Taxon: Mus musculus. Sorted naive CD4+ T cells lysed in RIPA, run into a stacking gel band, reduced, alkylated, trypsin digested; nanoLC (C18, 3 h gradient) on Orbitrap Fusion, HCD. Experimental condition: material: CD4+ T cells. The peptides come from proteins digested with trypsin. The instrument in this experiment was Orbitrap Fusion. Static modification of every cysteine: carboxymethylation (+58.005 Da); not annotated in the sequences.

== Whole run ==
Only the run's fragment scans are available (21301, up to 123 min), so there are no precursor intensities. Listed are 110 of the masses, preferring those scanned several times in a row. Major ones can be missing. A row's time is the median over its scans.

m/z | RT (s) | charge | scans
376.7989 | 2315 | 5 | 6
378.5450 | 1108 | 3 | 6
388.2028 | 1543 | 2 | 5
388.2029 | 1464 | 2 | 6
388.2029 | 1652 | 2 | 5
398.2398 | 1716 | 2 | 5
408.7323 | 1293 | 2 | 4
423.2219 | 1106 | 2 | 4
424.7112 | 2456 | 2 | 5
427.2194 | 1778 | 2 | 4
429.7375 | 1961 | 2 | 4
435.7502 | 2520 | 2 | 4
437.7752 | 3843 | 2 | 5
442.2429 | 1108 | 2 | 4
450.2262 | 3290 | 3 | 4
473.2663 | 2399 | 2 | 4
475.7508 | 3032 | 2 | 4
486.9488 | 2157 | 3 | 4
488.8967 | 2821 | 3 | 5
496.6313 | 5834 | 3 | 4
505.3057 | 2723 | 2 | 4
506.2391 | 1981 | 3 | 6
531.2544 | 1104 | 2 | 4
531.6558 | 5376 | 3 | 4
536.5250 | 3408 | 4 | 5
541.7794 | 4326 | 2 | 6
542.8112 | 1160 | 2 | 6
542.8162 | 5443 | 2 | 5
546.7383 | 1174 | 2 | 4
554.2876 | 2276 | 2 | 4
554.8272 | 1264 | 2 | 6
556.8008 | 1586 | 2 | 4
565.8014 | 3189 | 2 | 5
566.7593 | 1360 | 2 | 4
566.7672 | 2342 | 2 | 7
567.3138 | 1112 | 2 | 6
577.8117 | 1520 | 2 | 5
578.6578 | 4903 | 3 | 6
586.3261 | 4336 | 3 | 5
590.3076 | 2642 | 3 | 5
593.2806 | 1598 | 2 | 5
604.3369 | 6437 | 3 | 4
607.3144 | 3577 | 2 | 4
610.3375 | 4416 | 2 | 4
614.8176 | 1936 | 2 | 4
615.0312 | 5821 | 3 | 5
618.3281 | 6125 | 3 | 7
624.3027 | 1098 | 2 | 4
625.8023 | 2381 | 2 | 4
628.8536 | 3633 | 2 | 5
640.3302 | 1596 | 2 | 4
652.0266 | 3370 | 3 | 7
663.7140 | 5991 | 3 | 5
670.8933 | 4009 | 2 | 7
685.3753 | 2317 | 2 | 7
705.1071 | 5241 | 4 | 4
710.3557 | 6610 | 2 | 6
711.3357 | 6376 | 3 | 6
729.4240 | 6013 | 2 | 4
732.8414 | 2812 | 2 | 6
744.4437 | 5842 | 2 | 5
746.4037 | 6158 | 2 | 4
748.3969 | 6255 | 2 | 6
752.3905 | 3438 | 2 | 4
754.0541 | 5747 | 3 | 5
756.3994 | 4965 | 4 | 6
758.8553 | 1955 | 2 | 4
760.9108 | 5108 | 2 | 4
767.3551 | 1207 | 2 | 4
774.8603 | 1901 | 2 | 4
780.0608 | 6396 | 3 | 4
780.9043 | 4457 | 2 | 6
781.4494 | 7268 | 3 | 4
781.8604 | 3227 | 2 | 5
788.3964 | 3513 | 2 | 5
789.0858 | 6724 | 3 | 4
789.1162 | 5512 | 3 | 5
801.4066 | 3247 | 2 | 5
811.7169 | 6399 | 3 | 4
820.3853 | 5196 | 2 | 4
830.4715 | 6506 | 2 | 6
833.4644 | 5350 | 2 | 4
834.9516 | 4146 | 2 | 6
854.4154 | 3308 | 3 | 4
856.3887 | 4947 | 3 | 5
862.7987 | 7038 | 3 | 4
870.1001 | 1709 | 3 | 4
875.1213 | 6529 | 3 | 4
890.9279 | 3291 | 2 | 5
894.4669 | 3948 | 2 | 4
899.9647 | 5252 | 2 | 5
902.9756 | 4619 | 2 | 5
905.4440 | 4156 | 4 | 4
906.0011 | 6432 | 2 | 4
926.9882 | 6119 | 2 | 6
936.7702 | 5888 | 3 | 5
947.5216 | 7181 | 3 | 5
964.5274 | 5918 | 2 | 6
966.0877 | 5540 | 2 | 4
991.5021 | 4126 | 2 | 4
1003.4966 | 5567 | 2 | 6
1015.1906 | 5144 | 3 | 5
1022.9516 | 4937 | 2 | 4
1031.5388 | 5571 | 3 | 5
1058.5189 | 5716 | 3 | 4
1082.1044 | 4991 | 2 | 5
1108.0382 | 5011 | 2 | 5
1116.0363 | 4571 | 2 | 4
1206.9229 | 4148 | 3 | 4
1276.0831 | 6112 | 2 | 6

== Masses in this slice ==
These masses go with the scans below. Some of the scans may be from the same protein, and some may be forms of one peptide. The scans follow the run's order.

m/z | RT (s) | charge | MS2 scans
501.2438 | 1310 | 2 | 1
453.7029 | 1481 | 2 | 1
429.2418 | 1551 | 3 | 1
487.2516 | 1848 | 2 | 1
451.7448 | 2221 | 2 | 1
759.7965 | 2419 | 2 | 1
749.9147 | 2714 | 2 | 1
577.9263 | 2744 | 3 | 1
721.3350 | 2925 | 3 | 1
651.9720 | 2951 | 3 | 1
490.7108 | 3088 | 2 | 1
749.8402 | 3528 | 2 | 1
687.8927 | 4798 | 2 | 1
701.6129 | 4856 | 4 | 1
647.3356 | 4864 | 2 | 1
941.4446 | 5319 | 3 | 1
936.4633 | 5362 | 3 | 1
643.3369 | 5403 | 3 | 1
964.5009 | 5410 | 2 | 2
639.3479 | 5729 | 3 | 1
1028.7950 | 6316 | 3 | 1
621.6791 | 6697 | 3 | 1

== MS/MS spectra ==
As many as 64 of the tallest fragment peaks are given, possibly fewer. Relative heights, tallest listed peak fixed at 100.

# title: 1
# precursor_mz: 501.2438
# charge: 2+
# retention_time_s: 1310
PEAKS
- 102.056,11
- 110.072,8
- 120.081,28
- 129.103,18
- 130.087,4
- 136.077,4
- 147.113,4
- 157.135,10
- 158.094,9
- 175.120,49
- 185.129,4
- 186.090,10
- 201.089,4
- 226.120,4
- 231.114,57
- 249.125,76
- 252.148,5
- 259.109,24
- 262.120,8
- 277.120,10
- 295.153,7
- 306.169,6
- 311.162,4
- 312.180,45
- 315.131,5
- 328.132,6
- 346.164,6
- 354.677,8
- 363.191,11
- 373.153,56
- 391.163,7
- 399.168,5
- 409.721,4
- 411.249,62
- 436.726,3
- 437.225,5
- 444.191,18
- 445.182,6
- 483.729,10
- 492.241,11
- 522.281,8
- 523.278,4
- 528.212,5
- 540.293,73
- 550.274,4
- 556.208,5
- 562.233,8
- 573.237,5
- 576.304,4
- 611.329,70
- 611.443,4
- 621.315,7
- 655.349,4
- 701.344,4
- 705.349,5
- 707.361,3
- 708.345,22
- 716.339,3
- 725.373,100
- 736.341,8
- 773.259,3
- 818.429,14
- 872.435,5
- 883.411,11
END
Shortlist:
#1 EFNAEVHR (near certain)
Peak assignments:
175.120  y1 +R
312.180  y2 +H
411.249  y3 +V
540.293  y4 +E
611.329  y5 +A
306.169  y5^2+
725.373  y6 +N
363.191  y6^2+
872.435  y7 +F
436.726  y7^2+
277.120  b2 +EF
391.163  b3 +N
158.094  y1-NH3
295.153  y2-NH3
522.281  y4-H2O
707.361  y6-H2O
708.345  y6-NH3
354.677  y6-NH3^2+
259.109  b2-H2O
373.153  b3-H2O
444.191  b4-H2O
573.237  b5-H2O
102.056  a1
249.125  a2
492.241  precursor-H2O^2+
186.090  internal NA
201.089  internal AE
262.120  internal FN
315.131  internal NAE
110.072  Imm-H
120.081  Imm-F

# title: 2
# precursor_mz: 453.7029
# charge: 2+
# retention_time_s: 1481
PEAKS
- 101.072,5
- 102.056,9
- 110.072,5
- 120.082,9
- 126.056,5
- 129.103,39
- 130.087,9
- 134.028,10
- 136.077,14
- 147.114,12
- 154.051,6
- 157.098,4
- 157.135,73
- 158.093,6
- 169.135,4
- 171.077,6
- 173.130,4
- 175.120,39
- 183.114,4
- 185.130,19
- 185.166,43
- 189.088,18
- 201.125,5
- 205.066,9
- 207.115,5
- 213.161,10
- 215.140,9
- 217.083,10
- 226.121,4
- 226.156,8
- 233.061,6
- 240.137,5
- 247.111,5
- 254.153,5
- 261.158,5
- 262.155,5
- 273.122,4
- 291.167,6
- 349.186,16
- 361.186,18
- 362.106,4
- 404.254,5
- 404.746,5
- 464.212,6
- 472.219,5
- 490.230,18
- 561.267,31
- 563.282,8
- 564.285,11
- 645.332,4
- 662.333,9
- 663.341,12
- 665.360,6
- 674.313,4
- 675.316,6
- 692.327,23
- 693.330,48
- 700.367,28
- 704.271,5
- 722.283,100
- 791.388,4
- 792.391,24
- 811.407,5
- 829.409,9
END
Shortlist:
#1 ALCAEADR (near certain)
Peak assignments:
175.120  y1 +R
361.186  y3 +AD
490.230  y4 +E
561.267  y5 +A
722.283  y6 +C
185.130  b2 +AL
158.093  y1-NH3
273.122  y2-NH3
472.219  y4-H2O
704.271  y6-H2O
157.135  a2
362.106  internal CAE
102.056  Imm-E

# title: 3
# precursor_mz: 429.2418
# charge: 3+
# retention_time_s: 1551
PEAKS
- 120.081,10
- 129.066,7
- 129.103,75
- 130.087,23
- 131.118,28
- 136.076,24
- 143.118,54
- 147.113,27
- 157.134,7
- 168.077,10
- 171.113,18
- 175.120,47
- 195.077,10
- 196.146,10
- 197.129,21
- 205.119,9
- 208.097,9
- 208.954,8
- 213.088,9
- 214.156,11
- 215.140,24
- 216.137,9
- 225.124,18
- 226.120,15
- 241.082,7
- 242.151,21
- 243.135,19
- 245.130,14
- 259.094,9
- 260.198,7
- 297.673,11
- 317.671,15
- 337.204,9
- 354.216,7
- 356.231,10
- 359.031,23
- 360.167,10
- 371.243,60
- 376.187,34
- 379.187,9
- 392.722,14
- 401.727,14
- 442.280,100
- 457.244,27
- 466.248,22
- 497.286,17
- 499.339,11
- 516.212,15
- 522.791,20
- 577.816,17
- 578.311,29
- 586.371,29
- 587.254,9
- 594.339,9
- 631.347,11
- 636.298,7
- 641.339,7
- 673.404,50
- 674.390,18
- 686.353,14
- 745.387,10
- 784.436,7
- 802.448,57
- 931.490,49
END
Shortlist:
#1 LQIEESSKPVR (near certain)
Peak assignments:
175.120  y1 +R
371.243  y3 +PV
499.339  y4 +K
586.371  y5 +S
673.404  y6 +S
337.204  y6^2+
802.448  y7 +E
401.727  y7^2+
931.490  y8 +E
466.248  y8^2+
522.791  y9^2+ +I
242.151  b2 +LQ
354.216  y3-NH3
784.436  y7-H2O
392.722  y7-H2O^2+
457.244  y8-H2O^2+
577.816  y10-H2O^2+
578.311  y10-NH3^2+
225.124  b2-NH3
214.156  a2

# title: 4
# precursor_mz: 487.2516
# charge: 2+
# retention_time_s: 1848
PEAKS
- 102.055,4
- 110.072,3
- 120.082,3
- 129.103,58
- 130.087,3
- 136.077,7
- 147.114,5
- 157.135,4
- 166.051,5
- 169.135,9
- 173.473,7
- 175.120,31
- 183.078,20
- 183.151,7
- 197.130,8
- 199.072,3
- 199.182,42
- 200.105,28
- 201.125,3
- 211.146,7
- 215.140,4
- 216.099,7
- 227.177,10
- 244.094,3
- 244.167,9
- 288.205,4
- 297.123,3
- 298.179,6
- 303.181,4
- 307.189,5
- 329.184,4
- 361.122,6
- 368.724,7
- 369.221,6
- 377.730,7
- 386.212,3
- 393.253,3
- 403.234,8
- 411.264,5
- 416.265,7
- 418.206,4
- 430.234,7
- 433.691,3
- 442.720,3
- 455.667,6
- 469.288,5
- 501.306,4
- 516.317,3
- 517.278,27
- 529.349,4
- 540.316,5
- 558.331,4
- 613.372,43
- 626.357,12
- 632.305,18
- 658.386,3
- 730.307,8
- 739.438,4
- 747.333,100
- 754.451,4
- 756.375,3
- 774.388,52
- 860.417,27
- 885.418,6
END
Shortlist:
#1 IIAEADGER (toss-up)
#2 LLEGEEQR (long shot)
Different peptides fit this precursor.
Peak assignments (first sequence):
175.120  y1 +R
747.333  y7
860.417  y8 +I
227.177  b2 +II
730.307  y7-NH3
199.182  a2
244.094  internal ADG
102.055  Imm-E

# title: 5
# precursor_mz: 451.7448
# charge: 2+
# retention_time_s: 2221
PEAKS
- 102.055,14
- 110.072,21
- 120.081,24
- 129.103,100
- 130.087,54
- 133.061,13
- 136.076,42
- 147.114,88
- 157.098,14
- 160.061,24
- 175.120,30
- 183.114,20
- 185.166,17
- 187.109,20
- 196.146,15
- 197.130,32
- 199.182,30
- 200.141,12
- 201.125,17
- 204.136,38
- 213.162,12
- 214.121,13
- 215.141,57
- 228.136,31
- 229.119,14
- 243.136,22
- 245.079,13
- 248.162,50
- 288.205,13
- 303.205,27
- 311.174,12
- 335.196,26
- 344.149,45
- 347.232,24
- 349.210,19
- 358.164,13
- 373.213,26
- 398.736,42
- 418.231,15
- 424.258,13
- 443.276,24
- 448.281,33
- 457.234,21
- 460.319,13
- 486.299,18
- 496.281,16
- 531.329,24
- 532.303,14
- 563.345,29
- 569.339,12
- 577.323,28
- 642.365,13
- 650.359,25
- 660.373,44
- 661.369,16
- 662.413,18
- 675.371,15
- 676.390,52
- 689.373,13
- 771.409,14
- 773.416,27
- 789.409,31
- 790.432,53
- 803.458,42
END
Shortlist:
#1 IEELDVGK (near certain)
Peak assignments:
147.114  y1 +K
204.136  y2 +G
303.205  y3 +V
418.231  y4 +D
789.409  y7 +EEL
243.136  b2 +IE
129.103  y1-H2O
130.087  y1-NH3
187.109  y2-NH3
215.141  a2
358.164  internal ELD
457.234  internal ELDV
102.055  Imm-E
Looks chimeric with: INVELSTK, charge 2, m/z 452.26; its peaks: b2 228.136, y2 248.162, y3 335.196, y4 448.281, y5 577.323, y6 676.390, y7 790.432

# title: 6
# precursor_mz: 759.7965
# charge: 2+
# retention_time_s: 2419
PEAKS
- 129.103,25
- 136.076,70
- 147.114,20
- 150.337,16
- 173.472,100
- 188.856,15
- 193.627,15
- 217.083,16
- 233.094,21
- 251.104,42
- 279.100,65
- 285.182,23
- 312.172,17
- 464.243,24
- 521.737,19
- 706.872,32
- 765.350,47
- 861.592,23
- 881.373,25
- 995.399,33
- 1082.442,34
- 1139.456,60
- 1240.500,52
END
Shortlist:
#1 YDTGSDDWDTSEK (near certain)
Peak assignments:
147.114  y1 +K
464.243  y4 +TSE
765.350  y6 +WD
995.399  y8 +DD
1082.442  y9 +S
1139.456  y10 +G
1240.500  y11 +T
279.100  b2 +YD
129.103  y1-H2O
251.104  a2
217.083  internal DT
136.076  Imm-Y

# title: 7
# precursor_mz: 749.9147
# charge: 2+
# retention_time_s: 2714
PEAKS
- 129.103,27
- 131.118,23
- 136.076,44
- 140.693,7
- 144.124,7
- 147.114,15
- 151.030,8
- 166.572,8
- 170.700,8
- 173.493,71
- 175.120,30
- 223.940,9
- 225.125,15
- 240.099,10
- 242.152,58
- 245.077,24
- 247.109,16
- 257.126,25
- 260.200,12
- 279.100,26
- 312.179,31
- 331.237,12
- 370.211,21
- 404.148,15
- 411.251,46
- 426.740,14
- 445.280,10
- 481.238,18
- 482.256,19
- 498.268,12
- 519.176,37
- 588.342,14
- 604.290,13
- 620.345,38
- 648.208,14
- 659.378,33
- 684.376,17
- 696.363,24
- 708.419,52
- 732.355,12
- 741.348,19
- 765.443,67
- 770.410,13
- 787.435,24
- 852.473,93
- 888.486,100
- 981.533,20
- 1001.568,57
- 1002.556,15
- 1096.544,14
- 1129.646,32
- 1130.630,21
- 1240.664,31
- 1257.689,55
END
Shortlist:
#1 LQQQLTQAQEALK (near certain)
Peak assignments:
147.114  y1 +K
260.200  y2 +L
331.237  y3 +A
588.342  y5 +QE
659.378  y6 +A
787.435  y7 +Q
888.486  y8 +T
1001.568  y9 +L
1257.689  y11 +QQ
242.152  b2 +LQ
370.211  b3 +Q
498.268  b4 +Q
129.103  y1-H2O
770.410  y7-NH3
1240.664  y11-NH3
620.345  y11-H2O^2+
684.376  y12-H2O^2+
225.125  b2-NH3
481.238  b4-NH3

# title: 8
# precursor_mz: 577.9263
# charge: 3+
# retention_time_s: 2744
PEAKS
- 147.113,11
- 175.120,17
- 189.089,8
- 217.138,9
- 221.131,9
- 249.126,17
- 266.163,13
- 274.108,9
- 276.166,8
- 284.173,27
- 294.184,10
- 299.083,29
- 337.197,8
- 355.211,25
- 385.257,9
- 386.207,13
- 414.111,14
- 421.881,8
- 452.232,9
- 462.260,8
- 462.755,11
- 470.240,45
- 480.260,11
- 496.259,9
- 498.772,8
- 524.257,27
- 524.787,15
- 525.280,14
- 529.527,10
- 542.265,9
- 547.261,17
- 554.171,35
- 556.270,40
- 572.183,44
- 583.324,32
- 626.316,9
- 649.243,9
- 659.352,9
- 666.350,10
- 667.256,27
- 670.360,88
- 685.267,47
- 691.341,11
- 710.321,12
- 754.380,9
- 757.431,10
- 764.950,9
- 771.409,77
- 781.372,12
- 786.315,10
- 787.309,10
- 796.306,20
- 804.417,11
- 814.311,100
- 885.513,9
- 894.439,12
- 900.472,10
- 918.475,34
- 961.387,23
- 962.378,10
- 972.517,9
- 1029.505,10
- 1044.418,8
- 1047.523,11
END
Shortlist:
#1 CHDGTLEFTSIDAHK (near certain)
Peak assignments:
147.113  y1 +K
284.173  y2 +H
355.211  y3 +A
470.240  y4 +D
583.324  y5 +I
670.360  y6 +S
771.409  y7 +T
386.207  y7^2+
918.475  y8 +F
1047.523  y9 +E
524.257  y9^2+
299.083  b2 +CH
414.111  b3 +D
572.183  b5 +GT
685.267  b6 +L
814.311  b7 +E
961.387  b8 +F
266.163  y2-H2O
452.232  y4-H2O
754.380  y7-NH3
900.472  y8-H2O
1029.505  y9-H2O
554.171  b5-H2O
667.256  b6-H2O
796.306  b7-H2O
1044.418  b9-H2O
786.315  a7
189.089  internal TS
221.131  internal FT-CO
249.126  internal FT
274.108  internal DGT

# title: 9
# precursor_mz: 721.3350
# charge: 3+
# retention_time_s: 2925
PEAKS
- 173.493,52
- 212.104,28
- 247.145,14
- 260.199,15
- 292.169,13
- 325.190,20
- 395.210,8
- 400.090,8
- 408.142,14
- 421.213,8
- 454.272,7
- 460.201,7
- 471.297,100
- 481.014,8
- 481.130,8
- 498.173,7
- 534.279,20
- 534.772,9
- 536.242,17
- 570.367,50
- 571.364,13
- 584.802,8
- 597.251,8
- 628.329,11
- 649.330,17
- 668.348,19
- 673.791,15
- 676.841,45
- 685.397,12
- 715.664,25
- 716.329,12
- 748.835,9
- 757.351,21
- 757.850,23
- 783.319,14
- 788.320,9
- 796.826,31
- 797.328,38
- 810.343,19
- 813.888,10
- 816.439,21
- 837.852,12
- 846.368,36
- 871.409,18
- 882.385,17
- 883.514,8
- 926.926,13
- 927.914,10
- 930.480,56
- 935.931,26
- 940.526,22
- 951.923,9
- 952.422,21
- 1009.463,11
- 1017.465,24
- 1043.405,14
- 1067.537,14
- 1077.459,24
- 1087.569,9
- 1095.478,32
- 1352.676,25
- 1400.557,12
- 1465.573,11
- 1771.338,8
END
Shortlist:
#1 KYEDICPSTHNMDVPNIK (near certain)
Peak assignments:
260.199  y2 +IK
471.297  y4 +PN
570.367  y5 +V
685.397  y6 +D
816.439  y7 +M
930.480  y8 +N
1067.537  y9 +H
534.279  y9^2+
584.802  y10^2+ +T
1352.676  y12 +PS
676.841  y12^2+
757.351  y13^2+ +C
813.888  y14^2+ +I
871.409  y15^2+ +D
935.931  y16^2+ +E
1017.465  y17^2+ +Y
292.169  b2 +KY
421.213  b3 +E
536.242  b4 +D
649.330  b5 +I
810.343  b6 +C
1095.478  b9 +PST
673.791  b11^2+ +HN
796.826  b13^2+ +MD
846.368  b14^2+ +V
951.923  b16^2+ +PN
454.272  y4-NH3
748.835  y13-NH3^2+
926.926  y16-H2O^2+
1077.459  b9-H2O
788.320  b13-NH3^2+
837.852  b14-NH3^2+
715.664  precursor-NH3^3+
212.104  internal PN
325.190  internal PNI
408.142  internal YED
757.850  y13^2+ isotope
797.328  b13^2+ isotope

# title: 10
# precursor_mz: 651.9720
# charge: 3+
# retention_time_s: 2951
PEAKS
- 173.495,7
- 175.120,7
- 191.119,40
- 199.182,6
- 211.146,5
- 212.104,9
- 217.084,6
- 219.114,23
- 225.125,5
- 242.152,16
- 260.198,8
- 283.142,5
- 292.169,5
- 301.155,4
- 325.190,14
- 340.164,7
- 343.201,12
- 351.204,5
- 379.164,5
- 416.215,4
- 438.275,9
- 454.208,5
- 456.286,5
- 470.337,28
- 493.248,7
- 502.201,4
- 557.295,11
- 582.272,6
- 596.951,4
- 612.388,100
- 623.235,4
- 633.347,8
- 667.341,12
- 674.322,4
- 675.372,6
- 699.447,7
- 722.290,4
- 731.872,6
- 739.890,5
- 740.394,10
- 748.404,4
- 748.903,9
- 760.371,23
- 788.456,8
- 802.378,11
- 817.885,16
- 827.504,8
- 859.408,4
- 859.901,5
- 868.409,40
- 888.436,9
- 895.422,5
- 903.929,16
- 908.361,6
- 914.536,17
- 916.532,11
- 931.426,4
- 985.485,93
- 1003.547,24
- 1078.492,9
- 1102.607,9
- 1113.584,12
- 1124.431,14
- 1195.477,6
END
Shortlist:
#1 FATDGEGYKPCDPQVIR (near certain)
Peak assignments:
175.120  y1 +R
612.388  y5
888.436  y7 +CD
985.485  y8 +P
493.248  y8^2+
1113.584  y9 +K
557.295  y9^2+
667.341  y11^2+ +GY
760.371  y13^2+ +GE
817.885  y14^2+ +D
868.409  y15^2+ +T
903.929  y16^2+ +A
219.114  b2 +FA
859.408  y15-H2O^2+
859.901  y15-NH3^2+
895.422  y16-NH3^2+
191.119  a2
292.169  a3
217.084  internal TD
325.190  internal PQV
438.275  internal PQVI
502.201  internal KPCD
Looks chimeric with: IQTLPNQNQSQTQPLLK, charge 3, m/z 651.03; its peaks: b2 242.152, y2 260.198, b3 343.201, b4 456.286, y4 470.337, y6 699.447, y7 827.504, y8 914.536

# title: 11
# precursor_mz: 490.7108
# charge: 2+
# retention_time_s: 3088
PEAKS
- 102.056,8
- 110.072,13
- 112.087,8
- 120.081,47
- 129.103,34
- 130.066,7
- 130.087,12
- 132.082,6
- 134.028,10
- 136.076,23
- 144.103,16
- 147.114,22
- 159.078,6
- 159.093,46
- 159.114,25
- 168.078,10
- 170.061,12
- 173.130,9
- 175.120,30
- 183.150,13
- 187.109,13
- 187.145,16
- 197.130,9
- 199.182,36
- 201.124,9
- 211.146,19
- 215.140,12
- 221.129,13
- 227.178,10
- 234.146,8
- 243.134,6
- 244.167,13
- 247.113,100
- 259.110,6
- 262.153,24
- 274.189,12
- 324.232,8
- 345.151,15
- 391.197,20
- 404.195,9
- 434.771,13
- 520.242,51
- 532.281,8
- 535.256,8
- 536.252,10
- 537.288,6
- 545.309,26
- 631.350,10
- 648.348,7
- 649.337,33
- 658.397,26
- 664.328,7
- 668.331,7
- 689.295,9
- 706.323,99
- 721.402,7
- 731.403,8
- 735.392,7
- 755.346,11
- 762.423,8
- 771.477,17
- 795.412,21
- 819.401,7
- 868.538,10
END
Shortlist:
#1 CLWEESR (near certain)
Peak assignments:
175.120  y1 +R
262.153  y2 +S
391.197  y3 +E
520.242  y4 +E
706.323  y5 +W
819.401  y6 +L
689.295  y5-NH3
345.151  y5-NH3^2+
134.028  a1
247.113  a2
102.056  Imm-E
112.087  Imm-R-NH3
159.093  Imm-W

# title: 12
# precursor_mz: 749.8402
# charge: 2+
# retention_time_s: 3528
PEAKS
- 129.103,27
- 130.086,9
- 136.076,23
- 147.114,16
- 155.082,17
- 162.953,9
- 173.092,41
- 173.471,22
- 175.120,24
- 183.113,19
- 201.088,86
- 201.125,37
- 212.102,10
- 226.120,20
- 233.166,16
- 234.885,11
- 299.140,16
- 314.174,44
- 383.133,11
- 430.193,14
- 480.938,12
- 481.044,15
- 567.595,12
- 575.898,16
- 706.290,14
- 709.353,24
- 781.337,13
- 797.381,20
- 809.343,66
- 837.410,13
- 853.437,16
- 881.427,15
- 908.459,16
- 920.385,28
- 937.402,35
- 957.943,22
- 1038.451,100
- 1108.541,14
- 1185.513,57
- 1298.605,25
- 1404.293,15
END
Shortlist:
#1 AELFTQSCADLDK (near certain)
Peak assignments:
147.114  y1 +K
809.343  y7
937.402  y8 +Q
1038.451  y9 +T
1185.513  y10 +F
1298.605  y11 +L
201.088  b2 +AE
314.174  b3 +L
129.103  y1-H2O
130.086  y1-NH3
920.385  b8-H2O
173.092  a2

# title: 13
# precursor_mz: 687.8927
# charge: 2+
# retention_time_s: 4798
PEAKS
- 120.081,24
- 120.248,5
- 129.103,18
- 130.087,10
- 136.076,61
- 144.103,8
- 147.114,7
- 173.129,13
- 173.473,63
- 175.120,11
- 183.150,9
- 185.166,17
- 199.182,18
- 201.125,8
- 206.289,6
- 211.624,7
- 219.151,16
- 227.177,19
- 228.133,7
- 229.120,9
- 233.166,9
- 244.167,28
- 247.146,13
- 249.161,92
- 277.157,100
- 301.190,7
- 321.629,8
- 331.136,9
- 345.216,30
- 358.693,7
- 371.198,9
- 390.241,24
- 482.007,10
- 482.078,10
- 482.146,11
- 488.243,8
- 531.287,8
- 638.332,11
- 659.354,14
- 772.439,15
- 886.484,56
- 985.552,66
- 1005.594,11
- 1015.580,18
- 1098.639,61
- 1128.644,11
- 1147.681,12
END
Shortlist:
#1 LYIVNLQWTPK (near certain)
Peak assignments:
147.114  y1 +K
244.167  y2 +P
345.216  y3 +T
659.354  y5 +QW
772.439  y6 +L
886.484  y7 +N
985.552  y8 +V
1098.639  y9 +I
277.157  b2 +LY
390.241  b3 +I
129.103  y1-H2O
130.087  y1-NH3
249.161  a2
136.076  Imm-Y

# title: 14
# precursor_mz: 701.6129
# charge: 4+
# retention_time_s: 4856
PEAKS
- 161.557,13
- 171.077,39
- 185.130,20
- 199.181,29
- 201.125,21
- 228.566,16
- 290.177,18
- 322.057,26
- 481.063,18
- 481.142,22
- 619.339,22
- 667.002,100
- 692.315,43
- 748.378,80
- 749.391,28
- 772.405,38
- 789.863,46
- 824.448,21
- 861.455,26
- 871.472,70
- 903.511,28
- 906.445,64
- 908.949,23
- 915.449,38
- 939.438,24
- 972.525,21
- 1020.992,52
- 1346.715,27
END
Shortlist:
#1 KLQIQCVVEDDKVGTDLLEEEITK (very likely)
Peak assignments:
619.339  y5
748.378  y6 +E
861.455  y7 +L
1346.715  y12
772.405  b6
871.472  b7 +V
915.449  b16^2+
908.949  y16-NH3^2+
906.445  b16-H2O^2+

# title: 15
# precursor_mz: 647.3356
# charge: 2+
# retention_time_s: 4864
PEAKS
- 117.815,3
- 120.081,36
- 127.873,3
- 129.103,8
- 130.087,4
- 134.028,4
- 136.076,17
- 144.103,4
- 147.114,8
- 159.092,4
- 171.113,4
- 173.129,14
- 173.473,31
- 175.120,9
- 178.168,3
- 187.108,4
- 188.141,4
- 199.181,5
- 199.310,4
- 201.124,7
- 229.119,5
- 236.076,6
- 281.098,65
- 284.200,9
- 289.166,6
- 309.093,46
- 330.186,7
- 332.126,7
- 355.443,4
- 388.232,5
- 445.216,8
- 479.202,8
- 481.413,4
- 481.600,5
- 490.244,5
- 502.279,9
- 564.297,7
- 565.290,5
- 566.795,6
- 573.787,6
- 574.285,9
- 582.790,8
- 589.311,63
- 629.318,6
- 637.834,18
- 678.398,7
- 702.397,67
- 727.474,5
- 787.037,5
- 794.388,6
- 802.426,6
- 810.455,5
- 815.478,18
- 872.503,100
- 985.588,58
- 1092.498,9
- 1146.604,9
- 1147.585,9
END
Shortlist:
#1 FCLGLLSNVNR (near certain)
Peak assignments:
175.120  y1 +R
289.166  y2 +N
388.232  y3 +V
502.279  y4 +N
589.311  y5 +S
702.397  y6 +L
815.478  y7 +L
872.503  y8 +G
985.588  y9 +L
1146.604  y10 +C
309.093  b2 +FC
479.202  b4 +LG
565.290  y10-NH3^2+
281.098  a2
171.113  internal LG
173.129  internal LS-CO
201.124  internal LS
284.200  internal LGL
445.216  internal CLGL
120.081  Imm-F

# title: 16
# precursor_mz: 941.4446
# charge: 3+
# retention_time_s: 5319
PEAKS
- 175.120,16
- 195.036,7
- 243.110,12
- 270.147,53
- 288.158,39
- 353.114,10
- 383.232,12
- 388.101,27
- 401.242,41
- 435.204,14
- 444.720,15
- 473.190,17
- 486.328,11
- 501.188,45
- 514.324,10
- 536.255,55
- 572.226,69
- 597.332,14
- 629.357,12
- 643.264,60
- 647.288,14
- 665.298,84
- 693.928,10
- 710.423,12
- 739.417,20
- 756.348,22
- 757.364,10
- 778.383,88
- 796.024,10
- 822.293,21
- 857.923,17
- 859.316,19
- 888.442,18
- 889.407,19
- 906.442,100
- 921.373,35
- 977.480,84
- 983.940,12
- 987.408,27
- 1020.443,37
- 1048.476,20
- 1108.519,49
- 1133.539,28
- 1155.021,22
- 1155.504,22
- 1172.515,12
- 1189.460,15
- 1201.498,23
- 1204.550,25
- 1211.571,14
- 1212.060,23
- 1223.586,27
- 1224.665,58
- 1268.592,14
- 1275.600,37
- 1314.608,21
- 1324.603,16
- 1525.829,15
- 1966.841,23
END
Shortlist:
#1 SSILLDVKPWDDETDMAQLETCVR (near certain)
Peak assignments:
175.120  y1 +R
435.204  y3 +CV
536.255  y4 +T
665.298  y5 +E
778.383  y6 +L
906.442  y7 +Q
977.480  y8 +A
1108.519  y9 +M
1324.603  y11 +TD
1966.841  y16
1155.021  y19^2+ +DVK
1211.571  y20^2+ +L
288.158  b3 +SSI
401.242  b4 +L
514.324  b5 +L
629.357  b6 +D
857.923  b15^2+
647.288  y5-H2O
888.442  y7-H2O
889.407  y7-NH3
444.720  y7-H2O^2+
270.147  b3-H2O
383.232  b4-H2O
710.423  b7-H2O

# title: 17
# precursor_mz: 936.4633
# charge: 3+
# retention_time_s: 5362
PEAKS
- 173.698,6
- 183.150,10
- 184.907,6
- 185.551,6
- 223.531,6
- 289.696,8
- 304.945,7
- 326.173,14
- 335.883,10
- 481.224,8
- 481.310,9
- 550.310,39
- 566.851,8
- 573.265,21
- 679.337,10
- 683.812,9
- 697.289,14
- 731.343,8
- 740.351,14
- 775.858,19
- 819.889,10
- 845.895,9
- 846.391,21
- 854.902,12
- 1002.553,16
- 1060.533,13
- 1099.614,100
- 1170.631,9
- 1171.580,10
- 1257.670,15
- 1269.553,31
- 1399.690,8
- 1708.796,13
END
Shortlist:
#1 SREEAPPGDQSDPLASAPPILGGWFGR (very likely)
Peak assignments:
679.337  y6
1002.553  y9 +PIL
1099.614  y10 +P
550.310  y10^2+
1170.631  y11 +A
1257.670  y12 +S
573.265  b5
1269.553  b12
683.812  b13^2+ +P
740.351  b14^2+ +L
775.858  b15^2+ +A
1708.796  b17 +SA
854.902  b17^2+
1060.533  y21-H2O^2+
731.343  b14-H2O^2+
845.895  b17-H2O^2+
846.391  b17-NH3^2+
326.173  internal DPL

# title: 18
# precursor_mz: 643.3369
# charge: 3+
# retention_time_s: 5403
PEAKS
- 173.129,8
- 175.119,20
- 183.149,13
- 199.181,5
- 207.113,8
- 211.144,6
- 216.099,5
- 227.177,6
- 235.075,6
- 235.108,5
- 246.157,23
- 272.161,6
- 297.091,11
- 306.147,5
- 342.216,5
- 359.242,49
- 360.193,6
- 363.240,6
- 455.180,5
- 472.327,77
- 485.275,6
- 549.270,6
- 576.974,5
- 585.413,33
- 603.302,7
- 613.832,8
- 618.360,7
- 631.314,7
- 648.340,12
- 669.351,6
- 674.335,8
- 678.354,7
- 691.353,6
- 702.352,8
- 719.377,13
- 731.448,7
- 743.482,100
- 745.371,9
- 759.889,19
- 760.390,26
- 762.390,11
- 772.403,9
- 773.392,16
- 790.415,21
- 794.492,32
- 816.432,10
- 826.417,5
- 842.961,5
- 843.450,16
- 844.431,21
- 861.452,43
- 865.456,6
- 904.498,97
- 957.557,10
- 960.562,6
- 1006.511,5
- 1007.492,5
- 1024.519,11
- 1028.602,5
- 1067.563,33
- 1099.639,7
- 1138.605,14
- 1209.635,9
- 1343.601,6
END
Shortlist:
#1 VGLTNYAAAYCTGLLLAR (near certain)
Peak assignments:
175.119  y1 +R
246.157  y2 +A
359.242  y3 +L
472.327  y4 +L
585.413  y5 +L
743.482  y7 +TG
904.498  y8 +C
1067.563  y9 +Y
1138.605  y10 +A
1209.635  y11 +A
485.275  b5
648.340  b6 +Y
719.377  b7 +A
790.415  b8 +A
861.452  b9 +A
1024.519  b10 +Y
1343.601  b13 +CTG
342.216  y3-NH3
363.240  y7-H2O^2+
631.314  b6-NH3
702.352  b7-NH3
772.403  b8-H2O
773.392  b8-NH3
844.431  b9-NH3
1006.511  b10-H2O
1007.492  b10-NH3
199.181  internal LL-CO
207.113  internal YA-CO
216.099  internal TN
227.177  internal LL
235.108  internal YA
272.161  internal GLT
306.147  internal YAA

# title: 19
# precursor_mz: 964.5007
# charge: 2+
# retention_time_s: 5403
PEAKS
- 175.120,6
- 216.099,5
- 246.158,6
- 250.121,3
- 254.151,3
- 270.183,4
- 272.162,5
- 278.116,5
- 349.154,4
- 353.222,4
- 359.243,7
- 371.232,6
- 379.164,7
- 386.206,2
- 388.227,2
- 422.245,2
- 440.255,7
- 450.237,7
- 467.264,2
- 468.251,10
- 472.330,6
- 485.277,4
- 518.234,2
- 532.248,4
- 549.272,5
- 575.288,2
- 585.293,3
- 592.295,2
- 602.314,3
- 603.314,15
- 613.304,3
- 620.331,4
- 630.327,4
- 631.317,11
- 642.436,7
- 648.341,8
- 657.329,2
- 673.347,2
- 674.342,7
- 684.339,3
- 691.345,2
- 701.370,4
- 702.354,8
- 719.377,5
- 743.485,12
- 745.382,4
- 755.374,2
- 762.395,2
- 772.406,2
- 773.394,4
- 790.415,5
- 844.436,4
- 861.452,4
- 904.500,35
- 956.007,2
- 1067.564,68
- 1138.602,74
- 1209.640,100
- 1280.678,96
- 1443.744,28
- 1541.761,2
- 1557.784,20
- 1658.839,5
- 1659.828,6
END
The same neutral mass as scan 18, at another charge and at about the same time. Recurring here: scan 18's y2, y3, y4, y7, y8, y9, y10 and y11.
Shortlist:
#1 VGLTNYAAAYCTGLLLAR (near certain)
Peak assignments:
175.120  y1 +R
246.158  y2 +A
359.243  y3 +L
472.330  y4 +L
642.436  y6 +GL
743.485  y7 +T
904.500  y8 +C
1067.564  y9 +Y
1138.602  y10 +A
1209.640  y11 +A
1280.678  y12 +A
1443.744  y13 +Y
1557.784  y14 +N
1658.839  y15 +T
270.183  b3 +VGL
371.232  b4 +T
485.277  b5 +N
648.341  b6 +Y
719.377  b7 +A
790.415  b8 +A
861.452  b9 +A
353.222  b4-H2O
467.264  b5-H2O
468.251  b5-NH3
630.327  b6-H2O
631.317  b6-NH3
701.370  b7-H2O
702.354  b7-NH3
772.406  b8-H2O
773.394  b8-NH3
216.099  internal TN
250.121  internal NY-CO
254.151  internal GLT-H2O
272.162  internal GLT
278.116  internal NY
349.154  internal NYA
379.164  internal TNY
386.206  internal GLTN
1659.828  y15 isotope

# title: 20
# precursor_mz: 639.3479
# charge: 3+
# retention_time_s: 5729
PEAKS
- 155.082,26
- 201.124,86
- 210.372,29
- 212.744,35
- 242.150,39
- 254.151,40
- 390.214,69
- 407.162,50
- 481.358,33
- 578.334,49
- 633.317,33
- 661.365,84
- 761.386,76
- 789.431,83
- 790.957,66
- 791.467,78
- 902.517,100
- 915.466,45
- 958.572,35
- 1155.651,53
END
Shortlist:
#1 LQEYNIPGVIQSAIGWK (very likely)
Peak assignments:
390.214  y3 +GWK
661.365  y6 +SAI
789.431  y7 +Q
902.517  y8 +I
1155.651  y11 +PGV
578.334  y11^2+
242.150  b2 +LQ
761.386  b6
915.466  b8 +PG
155.082  internal PG
254.151  internal PGV

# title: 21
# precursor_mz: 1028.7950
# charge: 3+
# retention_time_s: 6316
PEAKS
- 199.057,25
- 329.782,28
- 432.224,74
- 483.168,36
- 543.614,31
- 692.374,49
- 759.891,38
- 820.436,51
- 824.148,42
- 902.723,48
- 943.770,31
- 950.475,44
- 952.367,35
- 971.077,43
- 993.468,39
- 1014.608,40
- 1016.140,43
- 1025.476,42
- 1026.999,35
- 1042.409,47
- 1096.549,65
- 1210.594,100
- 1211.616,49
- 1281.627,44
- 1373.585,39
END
Shortlist:
#1 FTLDCTHPVEDGIMDAANFEQFLQER (very likely)
Peak assignments:
432.224  y3 +QER
692.374  y5 +FL
820.436  y6 +Q
1096.549  y8 +FE
1210.594  y9 +N
1281.627  y10 +A
1373.585  b12

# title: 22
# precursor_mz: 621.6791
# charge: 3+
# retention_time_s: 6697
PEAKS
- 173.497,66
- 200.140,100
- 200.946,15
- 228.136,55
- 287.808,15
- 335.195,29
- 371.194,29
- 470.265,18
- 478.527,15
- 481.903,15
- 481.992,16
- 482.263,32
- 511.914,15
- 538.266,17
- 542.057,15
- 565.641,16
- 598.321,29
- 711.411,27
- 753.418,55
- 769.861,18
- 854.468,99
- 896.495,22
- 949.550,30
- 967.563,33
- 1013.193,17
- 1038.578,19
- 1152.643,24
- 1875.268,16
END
Shortlist:
#1 NILEQINALTGTLFTSK (near certain)
Peak assignments:
335.195  y3 +TSK
482.263  y4 +F
753.418  y7 +GTL
854.468  y8 +T
967.563  y9 +L
1038.578  y10 +A
1152.643  y11 +N
228.136  b2 +NI
470.265  b4 +LE
598.321  b5 +Q
711.411  b6 +I
896.495  b8 +NA
949.550  y9-H2O
200.140  a2
371.194  internal LEQ

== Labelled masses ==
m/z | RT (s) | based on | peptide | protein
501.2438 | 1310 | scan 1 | EFNAEVHR | Rpl5
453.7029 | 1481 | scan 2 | ALCAEADR | Sptan1
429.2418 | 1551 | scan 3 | LQIEESSKPVR | Gtf2f2
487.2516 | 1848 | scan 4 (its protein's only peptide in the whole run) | IIAEADGER (only a guess) | Cfap58, if the peptide is right (rests on one peptide)
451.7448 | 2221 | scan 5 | IEELDVGK | Inpp5b
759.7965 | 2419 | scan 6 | YDTGSDDWDTSEK | Inpp5b
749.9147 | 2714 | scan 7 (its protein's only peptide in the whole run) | LQQQLTQAQEALK | Tbl2 (rests on one peptide)
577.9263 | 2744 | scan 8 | CHDGTLEFTSIDAHK | Vrk1
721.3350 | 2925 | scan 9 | KYEDICPSTHNMDVPNIK | Eif5a (or a close relative)
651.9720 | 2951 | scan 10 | FATDGEGYKPCDPQVIR | Sptbn1
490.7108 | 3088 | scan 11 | CLWEESR | Stat3
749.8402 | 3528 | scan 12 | AELFTQSCADLDK | Sptbn1
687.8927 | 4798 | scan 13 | LYIVNLQWTPK | Sirt7
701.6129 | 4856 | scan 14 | KLQIQCVVEDDKVGTDLLEEEITK | Eef1d
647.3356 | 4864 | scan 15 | FCLGLLSNVNR | Smad2 (or a close relative)
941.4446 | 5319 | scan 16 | SSILLDVKPWDDETDMAQLETCVR | Eef1d
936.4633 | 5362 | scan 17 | SREEAPPGDQSDPLASAPPILGGWFGR | Sirt7
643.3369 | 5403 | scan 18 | VGLTNYAAAYCTGLLLAR | Rpl5
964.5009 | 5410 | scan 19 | VGLTNYAAAYCTGLLLAR | Rpl5
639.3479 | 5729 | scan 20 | LQEYNIPGVIQSAIGWK | Cds2
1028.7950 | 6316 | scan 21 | FTLDCTHPVEDGIMDAANFEQFLQER | Rpl22
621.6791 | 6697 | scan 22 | NILEQINALTGTLFTSK | Efl1

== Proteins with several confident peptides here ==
- Scans 1, 18 and 19: 2 peptides of Large ribosomal subunit protein uL18 (Rpl5, P47962). These scans cover residues 90-107 and 189-196 of its 297 residues.
- Scans 5 and 6: 2 peptides of Type II inositol 1,4,5-trisphosphate 5-phosphatase (Inpp5b, Q8K337). These scans cover residues 532-539 and 584-596 of its 993 residues.
- Scans 10 and 12: 2 peptides of Spectrin beta chain, non-erythrocytic 1 (Sptbn1, Q62261). These scans cover residues 594-610 and 1382-1394 of its 2363 residues.
- Scans 13 and 17: 2 peptides of NAD-dependent protein deacetylase sirtuin-7 (Sirt7, Q8BKJ9). These scans cover residues 294-304 and 364-390 of its 402 residues.
- Scans 14 and 16: 2 peptides of Elongation factor 1-delta (Eef1d, P57776). These scans cover residues 196-219 and 242-265 of its 281 residues.